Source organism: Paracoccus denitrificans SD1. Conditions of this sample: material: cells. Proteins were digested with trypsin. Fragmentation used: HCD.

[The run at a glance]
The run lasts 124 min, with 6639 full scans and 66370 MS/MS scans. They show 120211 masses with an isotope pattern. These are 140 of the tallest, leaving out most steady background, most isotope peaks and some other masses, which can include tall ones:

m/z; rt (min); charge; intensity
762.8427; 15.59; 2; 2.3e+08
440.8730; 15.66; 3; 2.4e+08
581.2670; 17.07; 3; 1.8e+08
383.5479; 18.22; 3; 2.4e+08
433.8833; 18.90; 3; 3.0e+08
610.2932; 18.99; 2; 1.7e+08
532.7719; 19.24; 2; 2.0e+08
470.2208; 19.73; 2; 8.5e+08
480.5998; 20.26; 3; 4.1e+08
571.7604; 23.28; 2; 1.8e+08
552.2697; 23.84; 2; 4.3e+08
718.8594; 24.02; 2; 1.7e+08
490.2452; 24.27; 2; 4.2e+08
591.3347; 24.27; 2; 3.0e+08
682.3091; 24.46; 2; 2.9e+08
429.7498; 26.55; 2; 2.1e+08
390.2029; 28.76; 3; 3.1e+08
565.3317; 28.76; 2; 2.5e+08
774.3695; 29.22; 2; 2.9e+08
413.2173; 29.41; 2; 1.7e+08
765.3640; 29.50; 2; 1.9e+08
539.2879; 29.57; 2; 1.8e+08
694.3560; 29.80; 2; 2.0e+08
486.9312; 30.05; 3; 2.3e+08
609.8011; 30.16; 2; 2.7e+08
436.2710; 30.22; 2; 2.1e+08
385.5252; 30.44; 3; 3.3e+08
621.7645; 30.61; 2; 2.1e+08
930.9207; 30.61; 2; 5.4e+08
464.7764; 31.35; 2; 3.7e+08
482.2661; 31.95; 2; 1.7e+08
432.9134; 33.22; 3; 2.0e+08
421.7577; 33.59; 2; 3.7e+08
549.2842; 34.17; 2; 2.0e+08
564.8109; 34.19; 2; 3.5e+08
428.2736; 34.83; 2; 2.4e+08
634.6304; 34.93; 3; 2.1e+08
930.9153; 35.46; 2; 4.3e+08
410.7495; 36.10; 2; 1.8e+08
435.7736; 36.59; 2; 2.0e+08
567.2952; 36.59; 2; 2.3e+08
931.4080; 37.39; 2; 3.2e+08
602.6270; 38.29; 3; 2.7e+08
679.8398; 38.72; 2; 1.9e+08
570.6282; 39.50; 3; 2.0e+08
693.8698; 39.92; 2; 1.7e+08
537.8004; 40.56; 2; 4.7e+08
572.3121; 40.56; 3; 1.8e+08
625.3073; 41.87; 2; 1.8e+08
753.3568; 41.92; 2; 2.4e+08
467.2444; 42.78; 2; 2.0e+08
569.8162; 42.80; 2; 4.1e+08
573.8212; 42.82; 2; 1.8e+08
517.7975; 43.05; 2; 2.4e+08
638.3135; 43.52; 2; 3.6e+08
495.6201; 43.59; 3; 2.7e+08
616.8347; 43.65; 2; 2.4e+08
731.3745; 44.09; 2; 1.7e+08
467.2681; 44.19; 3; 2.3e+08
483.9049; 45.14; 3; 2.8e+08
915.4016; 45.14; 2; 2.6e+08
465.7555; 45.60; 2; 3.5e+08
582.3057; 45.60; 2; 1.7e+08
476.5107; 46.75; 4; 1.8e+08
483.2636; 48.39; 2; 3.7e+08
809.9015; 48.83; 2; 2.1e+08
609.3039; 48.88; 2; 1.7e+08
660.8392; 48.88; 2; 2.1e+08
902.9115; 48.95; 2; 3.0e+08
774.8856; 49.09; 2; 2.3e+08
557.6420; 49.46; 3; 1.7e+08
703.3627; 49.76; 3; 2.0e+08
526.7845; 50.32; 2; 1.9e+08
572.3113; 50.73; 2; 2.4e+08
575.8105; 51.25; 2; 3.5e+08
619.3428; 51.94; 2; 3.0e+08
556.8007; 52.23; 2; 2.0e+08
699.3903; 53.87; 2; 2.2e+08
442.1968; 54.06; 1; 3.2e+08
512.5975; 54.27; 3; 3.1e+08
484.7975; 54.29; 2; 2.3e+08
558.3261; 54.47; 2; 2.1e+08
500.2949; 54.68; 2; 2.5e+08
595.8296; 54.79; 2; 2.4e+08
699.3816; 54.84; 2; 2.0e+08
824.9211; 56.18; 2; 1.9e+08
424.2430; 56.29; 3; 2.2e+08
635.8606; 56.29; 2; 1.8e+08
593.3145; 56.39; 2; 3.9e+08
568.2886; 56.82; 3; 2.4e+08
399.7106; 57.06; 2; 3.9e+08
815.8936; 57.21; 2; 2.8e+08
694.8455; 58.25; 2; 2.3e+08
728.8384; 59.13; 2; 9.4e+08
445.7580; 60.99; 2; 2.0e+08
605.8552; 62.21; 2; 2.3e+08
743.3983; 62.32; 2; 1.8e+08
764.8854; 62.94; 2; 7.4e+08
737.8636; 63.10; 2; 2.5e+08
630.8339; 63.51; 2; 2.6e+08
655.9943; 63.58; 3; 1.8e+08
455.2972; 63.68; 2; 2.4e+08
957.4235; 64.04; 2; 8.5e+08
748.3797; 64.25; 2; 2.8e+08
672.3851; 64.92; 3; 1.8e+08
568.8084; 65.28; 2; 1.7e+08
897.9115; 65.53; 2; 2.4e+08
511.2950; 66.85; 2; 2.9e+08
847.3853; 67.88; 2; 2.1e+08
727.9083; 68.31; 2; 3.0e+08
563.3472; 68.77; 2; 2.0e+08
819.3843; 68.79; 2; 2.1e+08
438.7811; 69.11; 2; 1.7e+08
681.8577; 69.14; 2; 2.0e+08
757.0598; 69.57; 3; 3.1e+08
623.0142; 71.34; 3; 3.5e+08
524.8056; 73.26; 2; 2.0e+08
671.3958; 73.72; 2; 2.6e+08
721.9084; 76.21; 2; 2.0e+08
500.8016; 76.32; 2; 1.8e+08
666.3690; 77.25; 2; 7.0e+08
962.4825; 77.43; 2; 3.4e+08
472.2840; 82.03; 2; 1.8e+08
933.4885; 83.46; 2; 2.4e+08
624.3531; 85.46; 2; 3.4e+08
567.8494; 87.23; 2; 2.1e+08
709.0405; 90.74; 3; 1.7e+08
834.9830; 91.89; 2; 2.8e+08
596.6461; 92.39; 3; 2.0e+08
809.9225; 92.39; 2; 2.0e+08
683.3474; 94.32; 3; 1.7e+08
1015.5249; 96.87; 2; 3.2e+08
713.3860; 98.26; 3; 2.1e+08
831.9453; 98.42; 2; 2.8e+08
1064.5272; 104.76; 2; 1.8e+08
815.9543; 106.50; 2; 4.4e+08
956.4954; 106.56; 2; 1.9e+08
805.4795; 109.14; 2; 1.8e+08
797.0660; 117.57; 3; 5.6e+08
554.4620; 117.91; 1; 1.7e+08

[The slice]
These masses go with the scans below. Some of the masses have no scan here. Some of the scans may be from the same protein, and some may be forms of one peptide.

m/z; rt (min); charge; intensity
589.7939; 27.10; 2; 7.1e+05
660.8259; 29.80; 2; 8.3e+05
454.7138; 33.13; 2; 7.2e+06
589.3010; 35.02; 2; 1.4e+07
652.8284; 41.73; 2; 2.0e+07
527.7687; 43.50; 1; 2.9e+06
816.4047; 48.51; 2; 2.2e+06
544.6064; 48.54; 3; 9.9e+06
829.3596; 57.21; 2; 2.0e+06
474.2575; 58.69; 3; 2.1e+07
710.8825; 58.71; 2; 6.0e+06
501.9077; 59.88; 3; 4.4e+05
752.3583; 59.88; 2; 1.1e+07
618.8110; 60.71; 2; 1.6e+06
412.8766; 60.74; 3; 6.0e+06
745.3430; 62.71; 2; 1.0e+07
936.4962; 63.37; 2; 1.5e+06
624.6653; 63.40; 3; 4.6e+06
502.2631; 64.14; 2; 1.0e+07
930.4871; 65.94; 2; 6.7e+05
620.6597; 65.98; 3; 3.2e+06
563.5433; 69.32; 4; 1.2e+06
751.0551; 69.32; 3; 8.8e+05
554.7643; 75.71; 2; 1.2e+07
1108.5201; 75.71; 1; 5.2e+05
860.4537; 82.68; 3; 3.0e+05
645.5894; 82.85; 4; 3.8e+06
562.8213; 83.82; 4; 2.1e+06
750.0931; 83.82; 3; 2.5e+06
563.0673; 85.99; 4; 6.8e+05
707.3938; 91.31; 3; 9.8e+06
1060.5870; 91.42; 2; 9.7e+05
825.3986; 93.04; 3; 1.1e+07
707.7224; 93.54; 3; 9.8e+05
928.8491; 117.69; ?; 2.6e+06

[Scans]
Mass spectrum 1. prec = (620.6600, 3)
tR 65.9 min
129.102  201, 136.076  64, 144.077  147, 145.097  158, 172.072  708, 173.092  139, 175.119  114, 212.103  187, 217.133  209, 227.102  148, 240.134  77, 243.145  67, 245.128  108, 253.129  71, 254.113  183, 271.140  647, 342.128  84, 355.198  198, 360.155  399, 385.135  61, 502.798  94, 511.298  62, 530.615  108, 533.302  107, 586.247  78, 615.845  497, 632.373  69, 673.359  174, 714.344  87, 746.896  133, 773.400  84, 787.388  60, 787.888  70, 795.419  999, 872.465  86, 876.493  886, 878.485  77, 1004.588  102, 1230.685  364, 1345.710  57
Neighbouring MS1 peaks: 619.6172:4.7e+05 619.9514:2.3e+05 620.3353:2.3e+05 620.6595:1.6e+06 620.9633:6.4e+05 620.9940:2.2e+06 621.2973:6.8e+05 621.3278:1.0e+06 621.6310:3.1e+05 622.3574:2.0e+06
Fragment ions: {"y(14)++": 795.42, "y(8)": 876.49, "b(2)": 172.07, "b(3)": 271.14, "y(11)++": 615.85, "int(PFD)": 360.16, "y(11)": 1230.69, "int(PF-CO)": 217.13, "int(PEK)": 355.20, "b(3)-NH3": 254.11, "y(12)++": 673.36, "int(PE)": 227.10, "a(2)": 144.08, "y(13)++": 746.90, "y(1)": 175.12, "int(PF)": 245.13, "y(14)+++": 530.62, "y(5)": 533.30, "y(9)": 1004.59, "y(9)++": 502.80, "int(PFDPEK)": 714.34, "int(DPE)": 342.13, "int(PFDPE)": 586.25, "b(3)-H2O": 253.13, "y(6)": 632.37, "a(3)": 243.15, "y(12)": 1345.71}
Leading candidate: NGVPFDPEKPFVTSGIR (confidence 99%)
From: Serine hydroxymethyltransferase (glyA, A1B0I7)

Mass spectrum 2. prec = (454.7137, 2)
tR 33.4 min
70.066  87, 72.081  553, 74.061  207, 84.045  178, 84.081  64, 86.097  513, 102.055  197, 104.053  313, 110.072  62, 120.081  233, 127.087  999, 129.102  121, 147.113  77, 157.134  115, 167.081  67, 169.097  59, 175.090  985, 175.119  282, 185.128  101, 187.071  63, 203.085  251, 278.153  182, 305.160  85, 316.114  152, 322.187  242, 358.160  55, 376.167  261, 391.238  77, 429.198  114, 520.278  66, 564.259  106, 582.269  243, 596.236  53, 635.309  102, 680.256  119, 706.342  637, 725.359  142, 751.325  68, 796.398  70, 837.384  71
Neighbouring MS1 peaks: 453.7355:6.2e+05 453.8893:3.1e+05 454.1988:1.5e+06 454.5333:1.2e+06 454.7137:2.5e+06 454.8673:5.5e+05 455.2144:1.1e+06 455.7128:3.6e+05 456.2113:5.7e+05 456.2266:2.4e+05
Fragment ions: {"a(2)": 175.09, "y(6)": 706.34, "imm L/I": 86.10, "imm M": 104.05, "b(2)": 203.09, "imm E": 102.06, "y(2)": 278.15, "imm E-H2O": 84.05, "int(ADE)": 316.11, "y(1)-H2O": 129.10, "int(ADEL)": 429.20, "y(5)": 635.31, "y(3)": 391.24, "y(1)": 147.11, "y(7)": 837.38, "y(4)": 520.28, "imm K-NH3": 84.08, "int(DEL)": 358.16}
Leading candidate: AMADELMK (confidence 99%)
From: Serine hydroxymethyltransferase (glyA, A1B0I7)

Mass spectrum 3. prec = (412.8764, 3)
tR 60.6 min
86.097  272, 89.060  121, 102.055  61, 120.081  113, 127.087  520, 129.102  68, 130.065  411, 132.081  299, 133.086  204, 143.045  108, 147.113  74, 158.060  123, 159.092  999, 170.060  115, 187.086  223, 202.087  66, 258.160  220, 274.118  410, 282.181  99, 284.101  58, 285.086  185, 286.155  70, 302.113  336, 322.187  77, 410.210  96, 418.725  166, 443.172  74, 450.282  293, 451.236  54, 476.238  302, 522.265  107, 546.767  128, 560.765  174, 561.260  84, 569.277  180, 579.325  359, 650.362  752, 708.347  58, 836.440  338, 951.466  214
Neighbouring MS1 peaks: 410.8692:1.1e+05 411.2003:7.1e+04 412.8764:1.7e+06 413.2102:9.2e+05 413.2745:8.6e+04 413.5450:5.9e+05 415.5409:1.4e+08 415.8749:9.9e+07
Fragment ions: {"imm W": 159.09, "y(5)": 650.36, "int(WD-CO)": 274.12, "y(4)": 579.33, "y(6)": 836.44, "int(WD)": 302.11, "y(7)++": 476.24, "y(3)": 450.28, "a(2)": 258.16, "y(7)": 951.47, "y(8)++": 569.28, "y(8)-NH3++": 560.77, "y(6)++": 418.73, "imm F": 120.08, "y(6)-NH3++": 410.21, "y(1)": 147.11, "b(2)": 286.16, "y(1)-H2O": 129.10, "imm E": 102.06}
Leading candidate: VWDWAEFRK (confidence 99%)
From: Serine hydroxymethyltransferase (glyA, A1B0I7)

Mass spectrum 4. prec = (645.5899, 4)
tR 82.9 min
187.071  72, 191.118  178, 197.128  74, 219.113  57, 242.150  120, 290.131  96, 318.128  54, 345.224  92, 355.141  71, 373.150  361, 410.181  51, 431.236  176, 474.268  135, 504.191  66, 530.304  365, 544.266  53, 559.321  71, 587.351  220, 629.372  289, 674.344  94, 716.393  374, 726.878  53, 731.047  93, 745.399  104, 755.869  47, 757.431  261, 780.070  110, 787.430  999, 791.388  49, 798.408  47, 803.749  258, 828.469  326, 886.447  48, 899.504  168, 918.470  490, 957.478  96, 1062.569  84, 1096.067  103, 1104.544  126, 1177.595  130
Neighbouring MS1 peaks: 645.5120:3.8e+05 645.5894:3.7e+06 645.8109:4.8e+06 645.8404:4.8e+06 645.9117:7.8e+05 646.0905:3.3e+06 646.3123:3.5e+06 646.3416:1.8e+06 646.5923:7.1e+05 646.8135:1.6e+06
Fragment ions: {"y(5)": 530.30, "y(8)": 828.47, "y(6)": 629.37, "y(7)": 757.43, "y(22)+++": 803.75, "y(4)": 431.24, "y(9)": 899.50, "y(11)": 1177.60, "b(3)": 242.15, "y(21)+++": 780.07, "y(20)++": 1096.07, "y(20)+++": 731.05, "y(10)": 1062.57, "y(13)++": 726.88}
Leading candidate: AVAFGEALRPDFKDYAAQVVANAR (confidence 99%)
From: Serine hydroxymethyltransferase (glyA, A1B0I7)
Probable co-eluting peptide: ADWMAELEAVR (2+, m/z 645.81): b(2) 187.07, y(3) 345.22, b(3) 373.15, y(4) 474.27, b(4) 504.19, y(5) 587.35, y(6) 716.39, y(7) 787.43, y(8) 918.47, y(9) 1104.54

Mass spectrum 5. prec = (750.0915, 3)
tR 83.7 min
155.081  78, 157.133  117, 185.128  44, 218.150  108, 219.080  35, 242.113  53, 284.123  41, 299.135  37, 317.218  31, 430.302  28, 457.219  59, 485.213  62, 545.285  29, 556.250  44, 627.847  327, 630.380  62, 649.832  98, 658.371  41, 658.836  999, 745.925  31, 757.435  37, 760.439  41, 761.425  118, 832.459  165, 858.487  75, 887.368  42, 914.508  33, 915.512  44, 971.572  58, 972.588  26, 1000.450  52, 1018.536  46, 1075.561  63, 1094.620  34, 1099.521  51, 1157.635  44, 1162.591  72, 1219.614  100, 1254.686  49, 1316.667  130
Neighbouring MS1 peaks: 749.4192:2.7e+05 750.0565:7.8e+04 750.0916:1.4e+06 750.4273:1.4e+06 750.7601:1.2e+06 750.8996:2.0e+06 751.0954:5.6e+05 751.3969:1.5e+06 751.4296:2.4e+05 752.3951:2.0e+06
Fragment ions: {"y(2)": 218.15, "b(7)": 760.44, "b(9)": 914.51}
Leading candidate: KINSAVFPGLQGGPLMHVIAAK (confidence 60%)
From: Serine hydroxymethyltransferase (glyA, A1B0I7), if the peptide is right

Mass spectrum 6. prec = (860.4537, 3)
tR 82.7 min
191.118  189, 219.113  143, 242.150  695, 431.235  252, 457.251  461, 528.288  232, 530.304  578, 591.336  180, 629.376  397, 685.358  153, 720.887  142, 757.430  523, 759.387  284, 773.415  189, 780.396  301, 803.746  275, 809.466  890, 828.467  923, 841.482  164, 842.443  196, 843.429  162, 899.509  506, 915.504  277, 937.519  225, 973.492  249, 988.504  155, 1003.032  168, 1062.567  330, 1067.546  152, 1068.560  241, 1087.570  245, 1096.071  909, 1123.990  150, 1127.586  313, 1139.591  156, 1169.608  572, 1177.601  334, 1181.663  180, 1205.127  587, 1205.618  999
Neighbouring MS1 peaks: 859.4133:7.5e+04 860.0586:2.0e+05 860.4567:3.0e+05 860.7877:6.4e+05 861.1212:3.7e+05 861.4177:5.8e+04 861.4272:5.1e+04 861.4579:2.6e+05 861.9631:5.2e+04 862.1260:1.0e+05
The same neutral mass as scan 4, in a different charge state and at about the same time. Shared peaks include that scan's y(6), y(7), y(8), y(9), y(10), y(11), y(20)++ and y(22)+++.
Fragment ions: {"y(8)": 828.47, "y(20)++": 1096.07, "b(3)": 242.15, "y(22)++": 1205.13, "y(5)": 530.30, "y(21)++": 1169.61, "y(7)": 757.43, "y(9)": 899.51, "y(6)": 629.38, "y(11)": 1177.60, "y(10)": 1062.57, "b(11)": 1127.59, "b(14)++": 759.39, "b(9)": 915.50, "y(22)+++": 803.75, "y(4)": 431.24, "y(20)-NH3++": 1087.57, "int(AF-CO)": 191.12, "y(18)++": 1003.03, "y(19)++": 1067.55, "int(AF)": 219.11}
Leading candidate: AVAFGEALRPDFKDYAAQVVANAR (confidence 99%)
From: Serine hydroxymethyltransferase (glyA, A1B0I7)

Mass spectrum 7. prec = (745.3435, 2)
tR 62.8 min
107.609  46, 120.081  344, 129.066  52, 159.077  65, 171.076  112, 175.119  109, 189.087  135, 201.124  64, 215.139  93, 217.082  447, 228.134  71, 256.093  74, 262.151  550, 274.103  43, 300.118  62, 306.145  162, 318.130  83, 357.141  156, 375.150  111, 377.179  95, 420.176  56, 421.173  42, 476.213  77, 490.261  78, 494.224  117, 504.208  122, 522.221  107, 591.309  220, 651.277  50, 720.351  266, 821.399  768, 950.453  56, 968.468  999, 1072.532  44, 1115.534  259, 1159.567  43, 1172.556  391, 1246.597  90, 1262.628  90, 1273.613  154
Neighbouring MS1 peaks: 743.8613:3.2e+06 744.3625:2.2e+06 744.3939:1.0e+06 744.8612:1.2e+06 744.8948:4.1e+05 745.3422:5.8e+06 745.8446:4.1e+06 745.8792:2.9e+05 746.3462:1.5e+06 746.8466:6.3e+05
Fragment ions: {"y(8)": 968.47, "y(7)": 821.40, "y(2)": 262.15, "b(2)": 217.08, "y(10)": 1172.56, "imm F": 120.08, "y(6)": 720.35, "y(9)": 1115.53, "y(5)": 591.31, "int(TGF)": 306.15, "b(4)-H2O": 357.14, "y(11)": 1273.61, "a(2)": 189.09, "b(5)-H2O": 504.21, "a(5)": 494.22, "b(4)": 375.15, "y(1)": 175.12, "b(5)": 522.22, "y(3)": 377.18, "int(TL)": 215.14, "b(3)": 318.13, "y(4)": 490.26, "int(DTG-H2O)": 256.09, "int(TG)": 159.08, "b(3)-H2O": 300.12, "y(8)-H2O": 950.45, "b(6)-H2O": 651.28, "int(DTG)": 274.10, "int(DTGF)": 421.17}
Leading candidate: TDTGFFTETLDSR (confidence 99%)
From: Serine hydroxymethyltransferase (glyA, A1B0I7)

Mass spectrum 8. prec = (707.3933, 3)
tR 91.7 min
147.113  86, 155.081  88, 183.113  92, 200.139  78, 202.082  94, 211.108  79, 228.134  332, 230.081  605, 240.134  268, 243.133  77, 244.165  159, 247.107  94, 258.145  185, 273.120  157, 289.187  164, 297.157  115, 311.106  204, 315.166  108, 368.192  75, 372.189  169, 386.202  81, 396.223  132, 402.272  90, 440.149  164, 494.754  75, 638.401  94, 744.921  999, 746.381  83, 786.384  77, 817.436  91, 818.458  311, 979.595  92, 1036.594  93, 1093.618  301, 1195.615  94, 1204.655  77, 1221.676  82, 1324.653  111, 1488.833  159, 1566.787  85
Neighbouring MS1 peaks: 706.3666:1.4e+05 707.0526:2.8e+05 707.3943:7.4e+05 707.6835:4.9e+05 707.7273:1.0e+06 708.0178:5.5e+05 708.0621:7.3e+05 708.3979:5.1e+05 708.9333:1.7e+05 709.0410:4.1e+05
Fragment ions: {"y(15)++": 744.92, "b(2)": 228.13, "y(16)++": 818.46, "y(11)": 1093.62, "int(SAV-H2O)": 240.13, "int(SAV)": 258.15, "int(NSAV)": 372.19, "y(3)": 289.19, "y(15)": 1488.83, "int(NSA)": 273.12, "int(PGLQ)": 396.22, "b(3)-H2O": 297.16, "b(3)": 315.17, "int(NS)": 202.08, "y(6)": 638.40, "y(10)": 1036.59, "y(4)": 402.27, "int(PG)": 155.08, "y(1)": 147.11, "y(12)": 1221.68, "b(4)": 386.20, "b(2)-NH3": 211.11, "a(2)": 200.14, "y(12)-NH3": 1204.66, "b(4)-H2O": 368.19}
Leading candidate: INSAVFPGLQGGPLMHVIAAK (confidence 99%)
From: Serine hydroxymethyltransferase (glyA, A1B0I7)

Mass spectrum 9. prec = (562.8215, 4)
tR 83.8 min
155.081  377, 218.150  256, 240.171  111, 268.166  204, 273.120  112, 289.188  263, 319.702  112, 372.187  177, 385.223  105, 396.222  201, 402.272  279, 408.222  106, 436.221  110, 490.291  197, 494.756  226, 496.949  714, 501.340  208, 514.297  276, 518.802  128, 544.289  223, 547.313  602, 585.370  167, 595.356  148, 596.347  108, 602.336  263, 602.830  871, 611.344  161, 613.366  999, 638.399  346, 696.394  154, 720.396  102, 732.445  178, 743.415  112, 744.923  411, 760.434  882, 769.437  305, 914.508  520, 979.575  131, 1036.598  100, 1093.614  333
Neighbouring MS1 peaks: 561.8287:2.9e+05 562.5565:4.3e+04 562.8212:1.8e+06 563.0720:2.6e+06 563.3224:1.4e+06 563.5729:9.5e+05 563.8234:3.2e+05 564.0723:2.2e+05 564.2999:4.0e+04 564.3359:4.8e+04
Against scan 8, this peptide measures about 128.10 Da heavier. Shared peaks include that scan's y(3), y(4), y(6), y(10), y(11) and y(15)++. Moved by the same mass: that scan's b(4) to 514.30 (b(5) here).
Fragment ions: {"b(6)": 613.37, "b(7)": 760.43, "y(12)-NH3++": 602.83, "y(15)+++": 496.95, "y(11)++": 547.31, "b(9)": 914.51, "y(15)++": 744.92, "int(PG)": 155.08, "y(6)": 638.40, "y(11)": 1093.61, "y(7)": 769.44, "y(4)": 402.27, "b(5)": 514.30, "y(3)": 289.19, "y(2)": 218.15, "y(5)": 501.34, "int(PGL)": 268.17, "int(PGLQ)": 396.22, "y(9)++": 490.29, "int(NSAV)": 372.19, "a(6)": 585.37, "y(12)++": 611.34, "y(14)++": 696.39, "b(6)-H2O": 595.36, "y(9)": 979.58, "y(10)++": 518.80, "int(NSA)": 273.12, "b(7)-NH3": 743.42, "y(6)++": 319.70, "y(7)++": 385.22, "y(10)": 1036.60}
Leading candidate: KINSAVFPGLQGGPLMHVIAAK (confidence 99%)
From: Serine hydroxymethyltransferase (glyA, A1B0I7)

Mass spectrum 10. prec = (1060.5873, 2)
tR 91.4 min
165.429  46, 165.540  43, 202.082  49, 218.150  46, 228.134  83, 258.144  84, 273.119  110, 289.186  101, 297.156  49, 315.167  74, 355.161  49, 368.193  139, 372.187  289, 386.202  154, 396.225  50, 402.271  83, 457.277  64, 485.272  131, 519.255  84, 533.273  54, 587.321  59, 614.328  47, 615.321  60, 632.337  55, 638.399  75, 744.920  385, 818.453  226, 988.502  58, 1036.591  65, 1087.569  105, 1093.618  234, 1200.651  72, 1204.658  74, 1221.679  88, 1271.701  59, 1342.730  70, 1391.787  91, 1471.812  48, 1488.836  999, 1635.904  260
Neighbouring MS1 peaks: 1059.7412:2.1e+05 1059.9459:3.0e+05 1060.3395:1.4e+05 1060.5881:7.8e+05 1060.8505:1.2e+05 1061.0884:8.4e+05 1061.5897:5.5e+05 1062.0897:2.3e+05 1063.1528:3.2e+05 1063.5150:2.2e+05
Same neutral mass as scan 8, at another charge and at about the same time. Shared peaks include scan 8's y(4), y(6), y(10), y(11), y(12), y(15), y(15)++ and y(16)++.
Fragment ions: {"y(15)": 1488.84, "y(15)++": 744.92, "int(NSAV)": 372.19, "y(16)": 1635.90, "y(11)": 1093.62, "y(16)++": 818.45, "b(4)": 386.20, "b(4)-H2O": 368.19, "b(5)": 485.27, "int(NSA)": 273.12, "y(3)": 289.19, "y(14)": 1391.79, "y(12)": 1221.68, "int(SAV)": 258.14, "y(4)": 402.27, "b(2)": 228.13, "y(6)": 638.40, "b(3)": 315.17, "y(12)-NH3": 1204.66, "y(10)": 1036.59, "a(5)": 457.28, "b(6)": 632.34, "int(PGLQ)": 396.23, "int(NS)": 202.08, "b(3)-H2O": 297.16, "y(15)-NH3": 1471.81, "b(6)-H2O": 614.33, "y(2)": 218.15}
Leading candidate: INSAVFPGLQGGPLMHVIAAK (confidence 99%)
From: Serine hydroxymethyltransferase (glyA, A1B0I7)

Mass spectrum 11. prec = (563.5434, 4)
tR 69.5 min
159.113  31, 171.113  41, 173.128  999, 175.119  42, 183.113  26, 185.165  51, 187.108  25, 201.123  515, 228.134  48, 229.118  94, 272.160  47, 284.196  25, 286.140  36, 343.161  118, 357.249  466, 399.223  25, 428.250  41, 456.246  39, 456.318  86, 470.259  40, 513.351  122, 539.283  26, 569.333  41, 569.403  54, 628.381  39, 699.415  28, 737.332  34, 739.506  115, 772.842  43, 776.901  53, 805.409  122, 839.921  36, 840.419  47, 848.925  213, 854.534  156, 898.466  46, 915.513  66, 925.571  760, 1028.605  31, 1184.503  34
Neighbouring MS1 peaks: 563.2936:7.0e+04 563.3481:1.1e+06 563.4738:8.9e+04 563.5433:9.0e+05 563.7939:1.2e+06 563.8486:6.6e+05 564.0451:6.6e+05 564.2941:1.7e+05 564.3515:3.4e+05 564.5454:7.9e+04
Fragment ions: {"y(16)++": 848.93, "y(4)": 513.35, "y(15)++": 805.41, "b(4)": 343.16, "y(8)": 915.51, "y(14)++": 776.90, "b(3)": 228.13, "y(16)-NH3++": 840.42, "y(17)++": 898.47, "a(5)": 428.25, "b(5)": 456.25, "y(5)": 628.38, "y(16)-H2O++": 839.92, "int(GID)": 286.14, "y(6)": 699.42, "int(GIDI)": 399.22}
Leading candidate: GGIDIVSGGTDNHLCLADLRPK (confidence 90%)
From: Serine hydroxymethyltransferase (glyA, A1B0I7)
Probable co-eluting peptide: TVADGLLVPLK (2+, m/z 563.35): b(2) 201.12, b(3) 272.16, y(3) 357.25, y(4) 456.32, y(5) 569.40, y(7) 739.51, y(8) 854.53, y(9) 925.57

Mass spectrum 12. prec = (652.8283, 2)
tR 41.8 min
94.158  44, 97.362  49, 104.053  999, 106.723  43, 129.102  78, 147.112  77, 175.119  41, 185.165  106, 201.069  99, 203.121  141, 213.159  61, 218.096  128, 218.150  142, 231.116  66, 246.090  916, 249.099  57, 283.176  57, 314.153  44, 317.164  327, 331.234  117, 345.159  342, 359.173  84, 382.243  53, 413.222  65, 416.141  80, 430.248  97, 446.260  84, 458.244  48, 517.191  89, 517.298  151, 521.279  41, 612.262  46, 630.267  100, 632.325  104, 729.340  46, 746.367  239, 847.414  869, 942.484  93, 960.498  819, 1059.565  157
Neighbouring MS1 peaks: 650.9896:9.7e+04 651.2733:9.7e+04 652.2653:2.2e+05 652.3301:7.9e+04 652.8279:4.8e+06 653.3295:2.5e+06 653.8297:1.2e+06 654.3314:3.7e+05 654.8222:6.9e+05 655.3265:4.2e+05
Fragment ions: {"imm M": 104.05, "b(3)": 246.09, "y(8)": 847.41, "y(9)": 960.50, "b(4)": 345.16, "a(4)": 317.16, "y(7)": 746.37, "y(10)": 1059.57, "y(5)": 517.30, "y(2)": 218.15, "int(MV-CO)": 203.12, "a(3)": 218.10, "y(3)": 331.23, "int(VL-CO)": 185.17, "y(6)": 632.33, "a(5)": 430.25, "y(9)-H2O": 942.48, "y(4)": 446.26, "int(NDAD)": 416.14, "y(1)-H2O": 129.10, "y(1)": 147.11, "int(MV)": 231.12, "int(VL)": 213.16, "b(5)": 458.24, "y(7)-NH3": 729.34, "y(10)-H2O++": 521.28}
Leading candidate: GGMVLTNDADIAK (confidence 99%)
From: Serine hydroxymethyltransferase (glyA, A1B0I7)

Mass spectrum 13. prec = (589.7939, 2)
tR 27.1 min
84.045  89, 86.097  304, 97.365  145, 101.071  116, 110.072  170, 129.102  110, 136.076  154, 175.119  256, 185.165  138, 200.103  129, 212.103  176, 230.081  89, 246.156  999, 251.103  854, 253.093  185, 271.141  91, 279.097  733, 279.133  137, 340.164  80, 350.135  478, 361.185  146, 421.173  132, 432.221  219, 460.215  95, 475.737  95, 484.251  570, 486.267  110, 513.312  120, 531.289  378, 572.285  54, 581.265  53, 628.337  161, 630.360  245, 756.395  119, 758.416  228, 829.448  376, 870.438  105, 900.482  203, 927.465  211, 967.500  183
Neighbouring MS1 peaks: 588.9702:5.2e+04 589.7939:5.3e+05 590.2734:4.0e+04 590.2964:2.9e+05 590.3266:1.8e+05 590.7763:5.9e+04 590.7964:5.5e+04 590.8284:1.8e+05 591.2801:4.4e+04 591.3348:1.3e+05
Fragment ions: {"y(2)": 246.16, "a(2)": 251.10, "b(2)": 279.10, "b(3)": 350.14, "y(5)": 531.29, "y(8)": 829.45, "y(1)": 175.12, "y(6)": 630.36, "y(7)": 758.42, "y(4)": 432.22, "y(9)": 900.48, "imm Y": 136.08, "y(3)": 361.19, "b(4)": 421.17, "int(AQ)": 200.10, "imm Q": 101.07, "int(AAQ)": 271.14, "imm Q-NH3": 84.05}
Leading candidate: DYAAQVVAN[Deamidated]AR (confidence 99%)
From: Serine hydroxymethyltransferase (glyA, A1B0I7)

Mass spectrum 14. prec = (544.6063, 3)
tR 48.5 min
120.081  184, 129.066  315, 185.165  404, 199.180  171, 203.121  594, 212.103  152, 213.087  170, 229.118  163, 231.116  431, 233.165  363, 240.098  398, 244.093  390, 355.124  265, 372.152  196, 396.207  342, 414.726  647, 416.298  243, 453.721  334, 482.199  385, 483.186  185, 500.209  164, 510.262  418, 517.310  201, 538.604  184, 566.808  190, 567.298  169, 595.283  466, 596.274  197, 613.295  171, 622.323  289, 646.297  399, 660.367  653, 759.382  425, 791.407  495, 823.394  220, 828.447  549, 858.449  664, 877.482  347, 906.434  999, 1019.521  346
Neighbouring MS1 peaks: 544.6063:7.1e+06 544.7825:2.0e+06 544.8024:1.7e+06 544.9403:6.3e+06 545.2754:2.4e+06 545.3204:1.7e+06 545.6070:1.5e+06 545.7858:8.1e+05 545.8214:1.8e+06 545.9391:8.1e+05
Fragment ions: {"y(7)": 906.43, "y(5)": 660.37, "y(6)": 791.41, "b(5)-H2O": 595.28, "y(8)++": 510.26, "b(2)-NH3": 240.10, "int(QD)": 244.09, "b(4)-H2O": 482.20, "y(8)": 1019.52, "y(6)++": 396.21, "y(7)++": 453.72, "y(10)-NH3++": 622.32, "b(3)-NH3": 355.12, "y(3)": 416.30, "b(7)-H2O": 823.39, "b(3)": 372.15, "y(9)++": 566.81, "b(4)-NH3": 483.19, "p-H2O+++": 538.60, "b(5)": 613.30, "b(4)": 500.21, "int(LD)": 229.12}
Leading candidate: QQDQLLDMDEIRK (confidence 99%)
From: Serine hydroxymethyltransferase (glyA, A1B0I7)

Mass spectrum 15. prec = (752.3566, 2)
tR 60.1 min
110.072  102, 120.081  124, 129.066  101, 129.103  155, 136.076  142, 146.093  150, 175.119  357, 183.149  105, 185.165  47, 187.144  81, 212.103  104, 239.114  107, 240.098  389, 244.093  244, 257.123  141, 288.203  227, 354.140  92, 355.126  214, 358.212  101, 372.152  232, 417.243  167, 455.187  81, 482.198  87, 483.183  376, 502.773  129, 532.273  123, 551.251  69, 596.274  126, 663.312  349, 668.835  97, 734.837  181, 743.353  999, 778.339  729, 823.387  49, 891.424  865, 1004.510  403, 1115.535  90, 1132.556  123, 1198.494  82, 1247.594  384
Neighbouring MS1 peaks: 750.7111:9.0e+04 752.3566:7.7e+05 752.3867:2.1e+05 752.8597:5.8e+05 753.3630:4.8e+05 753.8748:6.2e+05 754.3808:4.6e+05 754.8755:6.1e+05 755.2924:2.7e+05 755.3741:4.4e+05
Against scan 14, the neutral mass is about 128.10 Da lighter. Recurring here: that scan's b(3). Moved by the same mass: scan 14's y(3) to 288.20 (y(2) here), y(5) to 532.27 (y(4) here), y(6) to 663.31 (y(5) here), y(7) to 778.34 (y(6) here), y(8) to 891.42 (y(7) here).
Fragment ions: {"p-H2O++": 743.35, "y(7)": 891.42, "y(6)": 778.34, "y(8)": 1004.51, "b(2)-NH3": 240.10, "y(10)": 1247.59, "b(4)-NH3": 483.18, "y(1)": 175.12, "y(5)": 663.31, "int(QD)": 244.09, "b(3)": 372.15, "y(2)": 288.20, "b(3)-NH3": 355.13, "y(3)": 417.24, "b(2)": 257.12, "y(4)": 532.27, "y(9)": 1132.56, "b(2)-H2O": 239.11, "b(3)-H2O": 354.14, "y(9)-NH3": 1115.54, "b(4)-H2O": 482.20, "b(10)-H2O": 1198.49, "b(7)-H2O": 823.39}
Leading candidate: QQDQLLDMDEIR (confidence 95%)
From: Serine hydroxymethyltransferase (glyA, A1B0I7)

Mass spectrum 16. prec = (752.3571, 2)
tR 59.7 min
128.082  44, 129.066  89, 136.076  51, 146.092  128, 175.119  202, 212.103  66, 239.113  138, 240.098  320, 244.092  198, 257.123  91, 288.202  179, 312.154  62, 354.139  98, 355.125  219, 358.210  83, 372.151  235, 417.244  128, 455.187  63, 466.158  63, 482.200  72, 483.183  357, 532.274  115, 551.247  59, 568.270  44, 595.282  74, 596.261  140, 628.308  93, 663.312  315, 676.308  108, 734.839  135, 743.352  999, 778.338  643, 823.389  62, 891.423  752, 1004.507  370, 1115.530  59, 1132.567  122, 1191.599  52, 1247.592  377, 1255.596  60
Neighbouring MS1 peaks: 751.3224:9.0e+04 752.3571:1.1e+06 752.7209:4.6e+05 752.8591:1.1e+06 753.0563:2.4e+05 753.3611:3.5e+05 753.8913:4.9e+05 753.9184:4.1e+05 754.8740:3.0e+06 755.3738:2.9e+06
Same precursor as scan 15 and at about the same time. Recurring here: scan 15's y(3), y(4), y(5), y(6), y(7), y(8), y(9) and y(10).
Fragment ions: {"p-H2O++": 743.35, "y(7)": 891.42, "y(6)": 778.34, "y(10)": 1247.59, "y(8)": 1004.51, "b(4)-NH3": 483.18, "b(2)-NH3": 240.10, "y(5)": 663.31, "b(3)": 372.15, "b(3)-NH3": 355.13, "y(1)": 175.12, "int(QD)": 244.09, "y(2)": 288.20, "b(5)-NH3": 596.26, "b(2)-H2O": 239.11, "y(3)": 417.24, "y(9)": 1132.57, "y(4)": 532.27, "b(3)-H2O": 354.14, "b(2)": 257.12, "b(5)-H2O": 595.28, "b(4)-H2O": 482.20, "b(7)-H2O": 823.39, "y(9)-NH3": 1115.53}
Leading candidate: QQDQLLDMDEIR (confidence 95%)
From: Serine hydroxymethyltransferase (glyA, A1B0I7)

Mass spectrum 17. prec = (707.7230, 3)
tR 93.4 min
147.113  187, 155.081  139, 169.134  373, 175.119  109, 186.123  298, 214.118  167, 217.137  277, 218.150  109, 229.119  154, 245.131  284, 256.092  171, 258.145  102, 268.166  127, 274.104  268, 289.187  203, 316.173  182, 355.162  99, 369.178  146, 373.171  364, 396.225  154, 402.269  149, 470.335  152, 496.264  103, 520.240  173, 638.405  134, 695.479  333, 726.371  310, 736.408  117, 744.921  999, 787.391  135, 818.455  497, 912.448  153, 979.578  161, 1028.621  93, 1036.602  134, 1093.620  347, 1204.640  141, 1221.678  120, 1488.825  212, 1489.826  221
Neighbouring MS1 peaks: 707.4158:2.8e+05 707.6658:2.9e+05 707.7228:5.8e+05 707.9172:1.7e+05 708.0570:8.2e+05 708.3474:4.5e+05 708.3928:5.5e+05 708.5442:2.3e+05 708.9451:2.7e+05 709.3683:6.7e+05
Relative to scan 10, this peptide measures about 0.99 Da heavier. Recurring here: that scan's y(4), y(6), y(10), y(11), y(12), y(15), y(15)++ and y(16)++. Shifted by that mass: scan 10's b(2) to 229.12.
Fragment ions: {"y(15)++": 744.92, "y(16)++": 818.46, "int(N[Deamidated]SAV)": 373.17, "y(11)": 1093.62, "int(LM)": 245.13, "int(LM-CO)": 217.14, "int(N[Deamidated]SA)": 274.10, "y(15) isotope": 1489.83, "y(15)": 1488.83, "y(3)": 289.19, "y(1)": 147.11, "int(N[Deamidated]SA-H2O)": 256.09, "y(9)": 979.58, "int(PGLQ)": 396.23, "b(2)": 229.12, "y(4)": 402.27, "b(4)-H2O": 369.18, "y(12)-NH3": 1204.64, "int(PG)": 155.08, "b(8)": 787.39, "y(6)": 638.41, "y(10)": 1036.60, "int(PGL)": 268.17, "y(12)": 1221.68, "y(15)-NH3++": 736.41, "y(2)": 218.15, "int(SAV)": 258.15}
Leading candidate: IN[Deamidated]SAVFPGLQGGPLMHVIAAK (confidence 98%)
From: Serine hydroxymethyltransferase (glyA, A1B0I7)

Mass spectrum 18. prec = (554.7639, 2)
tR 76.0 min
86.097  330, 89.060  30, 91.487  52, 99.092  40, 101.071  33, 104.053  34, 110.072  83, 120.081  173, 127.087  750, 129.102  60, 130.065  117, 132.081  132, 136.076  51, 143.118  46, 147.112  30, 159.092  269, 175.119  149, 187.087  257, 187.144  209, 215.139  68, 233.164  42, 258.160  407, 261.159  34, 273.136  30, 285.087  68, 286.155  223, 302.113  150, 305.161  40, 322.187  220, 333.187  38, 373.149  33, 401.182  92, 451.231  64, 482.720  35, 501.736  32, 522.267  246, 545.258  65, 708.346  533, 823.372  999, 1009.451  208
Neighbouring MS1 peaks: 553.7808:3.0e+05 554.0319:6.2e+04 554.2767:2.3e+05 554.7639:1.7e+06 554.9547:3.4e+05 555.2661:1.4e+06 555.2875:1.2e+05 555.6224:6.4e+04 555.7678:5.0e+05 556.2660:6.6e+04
Relative to scan 3, this peptide measures about 128.09 Da lighter. Shared peaks include scan 3's b(2). Shifted by that mass: that scan's y(3) to 322.19 (y(2) here), y(4) to 451.23 (y(3) here), y(5) to 522.27 (y(4) here), y(6) to 708.35 (y(5) here), y(7) to 823.37 (y(6) here).
Fragment ions: {"y(6)": 823.37, "y(5)": 708.35, "a(2)": 258.16, "imm W": 159.09, "y(4)": 522.27, "b(2)": 286.16, "y(2)": 322.19, "y(7)": 1009.45, "imm F": 120.08, "int(WD)": 302.11, "y(1)": 175.12, "b(3)": 401.18, "y(3)": 451.23, "y(2)-NH3": 305.16, "int(DWA)": 373.15}
Leading candidate: VWDWAEFR (confidence 98%)
From: Serine hydroxymethyltransferase (glyA, A1B0I7)

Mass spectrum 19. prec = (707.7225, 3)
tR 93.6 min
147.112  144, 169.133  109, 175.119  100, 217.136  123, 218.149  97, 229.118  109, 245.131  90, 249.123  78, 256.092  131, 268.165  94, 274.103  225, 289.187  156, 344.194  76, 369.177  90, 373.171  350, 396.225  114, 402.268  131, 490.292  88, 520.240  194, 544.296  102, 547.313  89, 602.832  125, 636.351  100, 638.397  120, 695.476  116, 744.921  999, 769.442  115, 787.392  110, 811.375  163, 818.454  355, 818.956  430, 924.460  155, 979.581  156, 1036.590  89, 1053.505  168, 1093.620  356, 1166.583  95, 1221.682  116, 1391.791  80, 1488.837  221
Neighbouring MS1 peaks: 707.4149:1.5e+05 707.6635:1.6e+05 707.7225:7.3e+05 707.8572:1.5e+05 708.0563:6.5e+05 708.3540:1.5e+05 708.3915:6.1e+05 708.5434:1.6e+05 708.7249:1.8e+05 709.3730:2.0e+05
Same precursor as scan 17 and at about the same time. Recurring here: that scan's y(6), y(9), y(10), y(11), y(12), y(15), y(15)++ and y(16)++.
Fragment ions: {"y(15)++": 744.92, "y(16)++ isotope": 818.96, "y(11)": 1093.62, "y(16)++": 818.45, "int(N[Deamidated]SAV)": 373.17, "int(N[Deamidated]SA)": 274.10, "y(15)": 1488.84, "y(3)": 289.19, "y(9)": 979.58, "y(1)": 147.11, "y(4)": 402.27, "int(N[Deamidated]SA-H2O)": 256.09, "y(12)-NH3++": 602.83, "int(LM-CO)": 217.14, "y(6)": 638.40, "y(12)": 1221.68, "y(7)": 769.44, "int(PGLQ)": 396.23, "b(8)": 787.39, "b(2)": 229.12, "y(2)": 218.15, "int(PGL)": 268.17, "int(LM)": 245.13, "b(4)-H2O": 369.18, "y(11)++": 547.31, "y(10)": 1036.59, "y(9)++": 490.29, "y(14)": 1391.79, "int(VFP)": 344.19}
Leading candidate: IN[Deamidated]SAVFPGLQGGPLMHVIAAK (confidence 98%)
From: Serine hydroxymethyltransferase (glyA, A1B0I7)

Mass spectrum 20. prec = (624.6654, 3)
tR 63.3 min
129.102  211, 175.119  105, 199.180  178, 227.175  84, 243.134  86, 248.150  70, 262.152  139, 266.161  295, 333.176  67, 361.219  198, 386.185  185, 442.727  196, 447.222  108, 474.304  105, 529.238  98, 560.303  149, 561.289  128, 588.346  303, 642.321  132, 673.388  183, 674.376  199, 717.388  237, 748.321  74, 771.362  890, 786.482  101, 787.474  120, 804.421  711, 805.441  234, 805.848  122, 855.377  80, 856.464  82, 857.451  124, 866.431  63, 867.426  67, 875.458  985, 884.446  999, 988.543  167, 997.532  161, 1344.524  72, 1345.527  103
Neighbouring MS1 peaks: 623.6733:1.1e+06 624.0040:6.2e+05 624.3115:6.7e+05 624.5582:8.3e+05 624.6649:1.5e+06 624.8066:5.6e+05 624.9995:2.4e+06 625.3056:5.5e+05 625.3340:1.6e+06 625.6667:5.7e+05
Fragment ions: {"b(7)": 884.45, "y(8)": 875.46, "b(6)": 771.36, "y(7)": 804.42, "y(5)": 588.35, "y(6)": 717.39, "y(3)": 361.22, "b(7)++": 442.73, "b(6)++": 386.19, "int(LI-CO)": 199.18, "y(9)": 988.54, "b(8)": 997.53, "y(2)": 262.15, "b(5)": 642.32, "y(8)-H2O": 857.45, "y(1)": 175.12, "y(4)": 474.30, "b(4)": 529.24, "int(EI)": 243.13, "int(LI)": 227.18, "b(7)-NH3": 867.43, "b(7)-H2O": 866.43}
Leading candidate: QRDEIELIASENIVSR (confidence 99%)
From: Serine hydroxymethyltransferase (glyA, A1B0I7)

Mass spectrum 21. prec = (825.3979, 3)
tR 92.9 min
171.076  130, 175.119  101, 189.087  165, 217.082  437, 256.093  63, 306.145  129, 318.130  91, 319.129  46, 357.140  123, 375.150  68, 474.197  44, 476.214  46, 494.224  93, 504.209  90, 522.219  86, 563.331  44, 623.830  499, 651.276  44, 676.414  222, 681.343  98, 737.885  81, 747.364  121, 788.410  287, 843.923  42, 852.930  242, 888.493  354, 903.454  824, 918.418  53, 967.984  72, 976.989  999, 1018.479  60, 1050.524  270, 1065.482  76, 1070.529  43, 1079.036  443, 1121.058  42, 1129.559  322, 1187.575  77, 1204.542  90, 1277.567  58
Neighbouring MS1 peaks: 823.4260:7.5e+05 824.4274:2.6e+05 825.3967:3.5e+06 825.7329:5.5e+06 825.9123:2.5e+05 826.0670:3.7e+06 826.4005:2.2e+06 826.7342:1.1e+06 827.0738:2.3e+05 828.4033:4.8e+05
Against scan 7, this peptide measures about 984.50 Da heavier. Recurring here: that scan's b(2), b(3), b(4), b(5) and y(1).
Fragment ions: {"y(17)++": 976.99, "y(16)++": 903.45, "y(11)++": 623.83, "y(19)++": 1079.04, "b(2)": 217.08, "y(8)": 888.49, "y(20)++": 1129.56, "y(14)++": 788.41, "y(18)++": 1050.52, "y(15)++": 852.93, "y(6)": 676.41, "a(2)": 189.09, "int(TGF)": 306.15, "b(4)-H2O": 357.14, "y(1)": 175.12, "y(12)++": 681.34, "a(5)": 494.22, "b(3)": 318.13, "b(5)-H2O": 504.21, "b(5)": 522.22, "y(13)++": 737.89, "y(17)-H2O++": 967.98, "b(4)": 375.15, "y(5)": 563.33, "int(DSRD)": 474.20, "b(6)-H2O": 651.28, "y(19)-NH3++": 1070.53, "y(15)-H2O++": 843.92}
Leading candidate: TDTGFFTETLDSRDPDIFGAIR (confidence 99%)
From: Serine hydroxymethyltransferase (glyA, A1B0I7)

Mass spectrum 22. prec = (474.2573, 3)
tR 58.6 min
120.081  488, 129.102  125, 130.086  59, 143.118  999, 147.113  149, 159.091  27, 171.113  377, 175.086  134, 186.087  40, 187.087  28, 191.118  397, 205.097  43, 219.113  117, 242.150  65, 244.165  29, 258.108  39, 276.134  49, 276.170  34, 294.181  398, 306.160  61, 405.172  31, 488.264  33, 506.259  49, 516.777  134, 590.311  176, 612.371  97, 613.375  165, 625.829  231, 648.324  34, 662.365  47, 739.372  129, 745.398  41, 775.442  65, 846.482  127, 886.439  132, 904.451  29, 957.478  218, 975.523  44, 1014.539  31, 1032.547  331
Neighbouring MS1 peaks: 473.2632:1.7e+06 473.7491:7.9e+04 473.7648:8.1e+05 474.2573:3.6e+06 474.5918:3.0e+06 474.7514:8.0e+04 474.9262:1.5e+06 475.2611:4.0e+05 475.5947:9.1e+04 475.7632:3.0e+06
Against scan 6, this peptide measures about 1158.59 Da lighter. The peaks in common include scan 6's b(3). Moved by the same mass, divided by the ion's charge: scan 6's y(19)++ to 488.26 (y(8)++ here), y(20)++ to 516.78 (y(9)++ here), y(21)++ to 590.31 (y(10)++ here), y(22)++ to 625.83 (y(11)++ here).
Fragment ions: {"a(2)": 143.12, "imm F": 120.08, "y(2)": 294.18, "int(AF-CO)": 191.12, "b(2)": 171.11, "y(9)": 1032.55, "y(11)++": 625.83, "y(10)++": 590.31, "y(1)": 147.11, "y(9)++": 516.78, "y(7)": 846.48, "y(1)-H2O": 129.10, "int(AF)": 219.11, "b(3)": 242.15, "y(6)": 775.44, "y(1)-NH3": 130.09, "y(4)": 506.26, "int(AFG)": 276.13, "y(5)": 662.37, "y(8)": 975.52, "int(FG)": 205.10, "int(GEA)": 258.11, "y(2)-H2O": 276.17, "y(8)++": 488.26, "y(9)-H2O": 1014.54}
Leading candidate: AVAFGEALRPDFK (confidence 99%)
From: Serine hydroxymethyltransferase (glyA, A1B0I7)

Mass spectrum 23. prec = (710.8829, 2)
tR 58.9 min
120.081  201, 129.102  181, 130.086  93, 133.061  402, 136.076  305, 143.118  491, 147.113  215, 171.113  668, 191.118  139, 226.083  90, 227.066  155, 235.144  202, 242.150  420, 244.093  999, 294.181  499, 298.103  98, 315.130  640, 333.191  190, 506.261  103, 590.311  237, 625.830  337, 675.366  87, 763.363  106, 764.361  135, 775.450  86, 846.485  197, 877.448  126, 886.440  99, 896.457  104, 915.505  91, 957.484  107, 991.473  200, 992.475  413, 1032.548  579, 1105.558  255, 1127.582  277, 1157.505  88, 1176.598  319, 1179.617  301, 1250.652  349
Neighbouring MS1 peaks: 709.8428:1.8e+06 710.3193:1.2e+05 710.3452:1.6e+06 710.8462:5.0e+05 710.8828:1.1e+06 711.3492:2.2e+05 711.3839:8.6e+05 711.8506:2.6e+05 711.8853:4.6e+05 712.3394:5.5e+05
Same neutral mass as scan 22, at another charge and at about the same time. Shared peaks include scan 22's y(1), y(2), y(4), y(6), y(7), y(9), y(10)++ and y(11)++.
Fragment ions: {"b(2)": 171.11, "y(9)": 1032.55, "y(2)": 294.18, "a(2)": 143.12, "b(3)": 242.15, "y(11)": 1250.65, "y(11)++": 625.83, "y(10)": 1179.62, "b(11)": 1127.58, "y(10)++": 590.31, "y(1)": 147.11, "imm F": 120.08, "y(7)": 846.49, "y(1)-H2O": 129.10, "y(4)": 506.26, "y(1)-NH3": 130.09, "b(9)": 915.51, "y(12)++": 675.37, "y(6)": 775.45}
Leading candidate: AVAFGEALRPDFK (confidence 99%)
From: Serine hydroxymethyltransferase (glyA, A1B0I7)

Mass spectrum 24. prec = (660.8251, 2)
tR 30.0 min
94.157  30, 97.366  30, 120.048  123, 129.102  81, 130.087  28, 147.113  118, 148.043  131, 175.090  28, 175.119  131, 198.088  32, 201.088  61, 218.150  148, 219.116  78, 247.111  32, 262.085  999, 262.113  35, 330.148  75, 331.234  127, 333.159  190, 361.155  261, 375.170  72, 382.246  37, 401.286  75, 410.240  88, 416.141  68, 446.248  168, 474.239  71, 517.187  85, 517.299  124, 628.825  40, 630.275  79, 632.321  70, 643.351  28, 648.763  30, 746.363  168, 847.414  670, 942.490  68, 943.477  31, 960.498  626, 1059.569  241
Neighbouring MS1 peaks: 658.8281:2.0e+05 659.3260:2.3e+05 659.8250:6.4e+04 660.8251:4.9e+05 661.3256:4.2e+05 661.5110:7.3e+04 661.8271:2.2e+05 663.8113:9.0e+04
Relative to scan 12, the neutral mass is about 15.99 Da heavier. The peaks in common include scan 12's y(2), y(3), y(5), y(6), y(7), y(8), y(9) and y(10). Shifted by that mass: that scan's b(3) to 262.09, b(4) to 361.16, b(5) to 474.24.
Fragment ions: {"b(3)": 262.09, "y(8)": 847.41, "y(9)": 960.50, "b(4)": 361.16, "y(10)": 1059.57, "a(4)": 333.16, "y(7)": 746.36, "y(2)": 218.15, "y(3)": 331.23, "y(5)": 517.30, "y(1)": 147.11, "b(5)-CH4SO": 410.24, "y(1)-H2O": 129.10, "int(M[Oxidation]V-CO)": 219.12, "b(5)": 474.24, "y(6)": 632.32, "y(9)-H2O": 942.49, "int(NDAD)": 416.14, "p-CH4SO++": 628.83, "int(M[Oxidation]V)": 247.11, "b(3)-CH4SO": 198.09, "y(9)-NH3": 943.48, "y(1)-NH3": 130.09}
Leading candidate: GGM[Oxidation]VLTNDADIAK (confidence 99%)
From: Serine hydroxymethyltransferase (glyA, A1B0I7)

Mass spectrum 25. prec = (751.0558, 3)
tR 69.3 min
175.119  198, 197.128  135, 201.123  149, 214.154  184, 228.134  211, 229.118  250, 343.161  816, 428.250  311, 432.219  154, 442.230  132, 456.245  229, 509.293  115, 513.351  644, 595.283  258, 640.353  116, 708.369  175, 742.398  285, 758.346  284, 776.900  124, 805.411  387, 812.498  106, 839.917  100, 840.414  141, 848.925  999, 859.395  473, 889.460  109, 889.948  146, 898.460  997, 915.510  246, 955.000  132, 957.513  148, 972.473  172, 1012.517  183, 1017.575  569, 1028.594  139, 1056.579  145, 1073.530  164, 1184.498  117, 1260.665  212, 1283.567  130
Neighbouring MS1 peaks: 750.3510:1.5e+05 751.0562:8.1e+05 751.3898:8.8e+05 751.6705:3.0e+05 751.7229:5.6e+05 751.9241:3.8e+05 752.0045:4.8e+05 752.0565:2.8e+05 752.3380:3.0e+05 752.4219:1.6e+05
Same neutral mass as scan 11, in a different charge state and at about the same time. Shared peaks include scan 11's b(4), b(5), y(4), y(8), y(14)++, y(15)++, y(16)++ and y(17)++.
Fragment ions: {"y(16)++": 848.93, "y(17)++": 898.46, "b(4)": 343.16, "y(4)": 513.35, "y(15)++": 805.41, "a(5)": 428.25, "int(ID)": 229.12, "y(8)": 915.51, "b(5)": 456.25, "b(3)": 228.13, "y(19)++": 1012.52, "int(ID-CO)": 201.12, "y(17)-NH3++": 889.95, "y(16)-NH3++": 840.41, "y(9)": 1028.59, "y(18)++": 955.00, "y(14)++": 776.90, "y(11)++": 640.35, "y(17)-H2O++": 889.46, "y(7)": 812.50, "y(16)-H2O++": 839.92}
Leading candidate: GGIDIVSGGTDNHLCLADLRPK (confidence 90%)
From: Serine hydroxymethyltransferase (glyA, A1B0I7)

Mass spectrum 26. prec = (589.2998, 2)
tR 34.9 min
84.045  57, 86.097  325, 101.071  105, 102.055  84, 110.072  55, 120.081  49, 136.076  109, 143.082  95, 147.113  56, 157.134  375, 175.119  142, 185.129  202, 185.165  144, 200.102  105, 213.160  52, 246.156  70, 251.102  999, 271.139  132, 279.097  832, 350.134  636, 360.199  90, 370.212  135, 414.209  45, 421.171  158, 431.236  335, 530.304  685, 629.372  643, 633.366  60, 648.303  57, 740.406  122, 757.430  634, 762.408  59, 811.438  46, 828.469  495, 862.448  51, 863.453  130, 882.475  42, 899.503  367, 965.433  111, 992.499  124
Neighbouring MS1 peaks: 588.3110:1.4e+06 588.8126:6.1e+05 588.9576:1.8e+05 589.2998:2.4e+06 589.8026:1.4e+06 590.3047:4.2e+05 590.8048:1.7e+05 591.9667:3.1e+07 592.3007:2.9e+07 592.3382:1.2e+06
Compared with scan 13, this peptide measures about 0.99 Da lighter. The peaks in common include scan 13's b(2), b(3), b(4), y(1) and y(2). Moved by the same mass: scan 13's y(3) to 360.20, y(4) to 431.24, y(5) to 530.30, y(6) to 629.37, y(7) to 757.43.
Fragment ions: {"a(2)": 251.10, "b(2)": 279.10, "y(5)": 530.30, "y(6)": 629.37, "b(3)": 350.13, "y(7)": 757.43, "y(8)": 828.47, "y(9)": 899.50, "y(4)": 431.24, "b(4)": 421.17, "y(1)": 175.12, "int(AAQ)": 271.14, "y(7)-NH3": 740.41, "imm Y": 136.08, "int(AQ)": 200.10, "imm Q": 101.07, "int(AA)": 143.08, "y(3)": 360.20, "y(2)": 246.16, "imm Q-NH3": 84.05, "b(6)": 648.30, "y(8)-NH3": 811.44, "y(4)-NH3": 414.21, "y(9)-NH3": 882.48}
Leading candidate: DYAAQVVANAR (confidence 99%)
From: Serine hydroxymethyltransferase (glyA, A1B0I7)

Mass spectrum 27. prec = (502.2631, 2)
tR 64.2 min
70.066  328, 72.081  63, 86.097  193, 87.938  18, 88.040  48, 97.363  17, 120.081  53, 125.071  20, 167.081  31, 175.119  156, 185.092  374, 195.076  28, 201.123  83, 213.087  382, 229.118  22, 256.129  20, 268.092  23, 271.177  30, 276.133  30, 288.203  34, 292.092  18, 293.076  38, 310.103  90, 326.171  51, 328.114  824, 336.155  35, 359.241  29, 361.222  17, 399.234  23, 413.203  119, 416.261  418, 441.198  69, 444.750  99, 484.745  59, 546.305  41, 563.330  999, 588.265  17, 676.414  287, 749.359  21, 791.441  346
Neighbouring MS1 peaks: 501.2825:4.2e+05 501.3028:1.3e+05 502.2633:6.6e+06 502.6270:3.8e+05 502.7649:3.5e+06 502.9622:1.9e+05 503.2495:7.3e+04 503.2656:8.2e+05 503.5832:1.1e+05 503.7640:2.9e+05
Against scan 21, this peptide measures about 1470.66 Da lighter. Shared peaks include scan 21's y(1), y(5) and y(6).
Fragment ions: {"y(5)": 563.33, "b(3)": 328.11, "y(4)": 416.26, "b(2)": 213.09, "a(2)": 185.09, "y(7)": 791.44, "imm P": 70.07, "y(6)": 676.41, "imm L/I": 86.10, "y(1)": 175.12, "a(4)": 413.20, "y(8)++": 444.75, "b(3)-H2O": 310.10, "int(DI-CO)": 201.12, "b(4)": 441.20, "imm F": 120.08, "int(PDI)": 326.17, "a(1)": 88.04, "y(5)-NH3": 546.31, "y(2)": 288.20, "y(2)-NH3": 271.18, "int(FGA)": 276.13, "y(3)": 359.24, "b(2)-H2O": 195.08, "y(4)-NH3": 399.23, "int(DI)": 229.12, "b(5)": 588.27}
Leading candidate: DPDIFGAIR (confidence 99%)
From: Serine hydroxymethyltransferase (glyA, A1B0I7)

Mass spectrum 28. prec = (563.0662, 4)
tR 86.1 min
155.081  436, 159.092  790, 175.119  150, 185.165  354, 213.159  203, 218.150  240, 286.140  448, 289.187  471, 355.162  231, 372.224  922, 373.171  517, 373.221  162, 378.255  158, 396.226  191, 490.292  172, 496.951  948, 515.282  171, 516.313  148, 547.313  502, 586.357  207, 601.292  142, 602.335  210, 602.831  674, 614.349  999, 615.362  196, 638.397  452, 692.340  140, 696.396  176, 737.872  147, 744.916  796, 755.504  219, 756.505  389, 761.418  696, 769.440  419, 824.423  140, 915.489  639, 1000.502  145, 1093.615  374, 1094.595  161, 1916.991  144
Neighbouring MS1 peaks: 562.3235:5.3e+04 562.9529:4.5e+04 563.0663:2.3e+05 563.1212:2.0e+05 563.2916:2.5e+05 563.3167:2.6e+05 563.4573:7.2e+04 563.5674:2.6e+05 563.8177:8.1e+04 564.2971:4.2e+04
Relative to scan 9, this peptide measures about 0.98 Da heavier. Shared peaks include that scan's y(6), y(7), y(9)++, y(11), y(11)++, y(14)++, y(15)++ and y(15)+++. Moved by the same mass: scan 9's b(5) to 515.28, b(6) to 614.35, b(7) to 761.42, b(9) to 915.49.
Fragment ions: {"b(6)": 614.35, "y(15)+++": 496.95, "y(15)++": 744.92, "b(7)": 761.42, "y(12)-NH3++": 602.83, "b(9)": 915.49, "int(N[Deamidated]SAV)": 373.17, "y(11)++": 547.31, "y(3)": 289.19, "y(6)": 638.40, "int(PG)": 155.08, "y(7)": 769.44, "y(11)": 1093.62, "int(VI-CO)": 185.17, "y(2)": 218.15, "a(6)": 586.36, "int(VI)": 213.16, "int(PGLQ)": 396.23, "y(14)++": 696.40, "y(9)++": 490.29, "b(5)": 515.28}
Leading candidate: KIN[Deamidated]SAVFPGLQGGPLMHVIAAK (confidence 95%)
From: Serine hydroxymethyltransferase (glyA, A1B0I7)

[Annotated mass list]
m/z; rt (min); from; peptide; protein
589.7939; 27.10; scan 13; DYAAQVVAN[Deamidated]AR; glyA
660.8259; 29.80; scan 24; GGM[Oxidation]VLTNDADIAK; glyA
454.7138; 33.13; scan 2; AMADELMK; glyA
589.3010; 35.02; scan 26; DYAAQVVANAR; glyA
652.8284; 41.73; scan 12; GGMVLTNDADIAK; glyA
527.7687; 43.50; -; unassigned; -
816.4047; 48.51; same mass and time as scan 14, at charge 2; QQDQLLDMDEIRK; glyA
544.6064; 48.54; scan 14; QQDQLLDMDEIRK; glyA
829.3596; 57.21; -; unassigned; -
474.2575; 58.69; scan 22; AVAFGEALRPDFK; glyA
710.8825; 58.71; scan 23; AVAFGEALRPDFK; glyA
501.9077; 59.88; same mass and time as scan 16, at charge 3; QQDQLLDMDEIR; glyA
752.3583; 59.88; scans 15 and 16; QQDQLLDMDEIR; glyA
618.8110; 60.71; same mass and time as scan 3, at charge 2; VWDWAEFRK; glyA
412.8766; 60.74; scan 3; VWDWAEFRK; glyA
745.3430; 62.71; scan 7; TDTGFFTETLDSR; glyA
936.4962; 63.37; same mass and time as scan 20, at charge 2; QRDEIELIASENIVSR; glyA
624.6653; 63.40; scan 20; QRDEIELIASENIVSR; glyA
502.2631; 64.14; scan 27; DPDIFGAIR; glyA
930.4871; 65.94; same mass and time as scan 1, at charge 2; NGVPFDPEKPFVTSGIR; glyA
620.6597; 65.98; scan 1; NGVPFDPEKPFVTSGIR; glyA
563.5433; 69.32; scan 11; GGIDIVSGGTDNHLCLADLRPK; glyA
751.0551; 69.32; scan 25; GGIDIVSGGTDNHLCLADLRPK; glyA
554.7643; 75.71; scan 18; VWDWAEFR; glyA
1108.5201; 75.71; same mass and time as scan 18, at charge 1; VWDWAEFR; glyA
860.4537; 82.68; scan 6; AVAFGEALRPDFKDYAAQVVANAR; glyA
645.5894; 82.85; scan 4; AVAFGEALRPDFKDYAAQVVANAR; glyA
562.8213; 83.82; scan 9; KINSAVFPGLQGGPLMHVIAAK; glyA
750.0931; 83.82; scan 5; KINSAVFPGLQGGPLMHVIAAK (uncertain); glyA, if the peptide is right
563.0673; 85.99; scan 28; KIN[Deamidated]SAVFPGLQGGPLMHVIAAK; glyA
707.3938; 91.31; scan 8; INSAVFPGLQGGPLMHVIAAK; glyA
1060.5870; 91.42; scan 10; INSAVFPGLQGGPLMHVIAAK; glyA
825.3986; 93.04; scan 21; TDTGFFTETLDSRDPDIFGAIR; glyA
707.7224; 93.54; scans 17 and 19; IN[Deamidated]SAVFPGLQGGPLMHVIAAK; glyA
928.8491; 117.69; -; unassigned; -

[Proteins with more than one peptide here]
- Scans 1, 2, 3, 4, 6, 7, 8, 9, 10, 11, 12, 13, 14, 15, 16, 17, 18, 19, 20, 21, 22, 23, 24, 25, 26, 27 and 28: 17 peptides of Serine hydroxymethyltransferase (glyA, A1B0I7). These scans cover residues 2-23, 29-44, 152-164, 184-192, 240-328 and 349-365 of its 427 residues. Scan 5 may belong here too.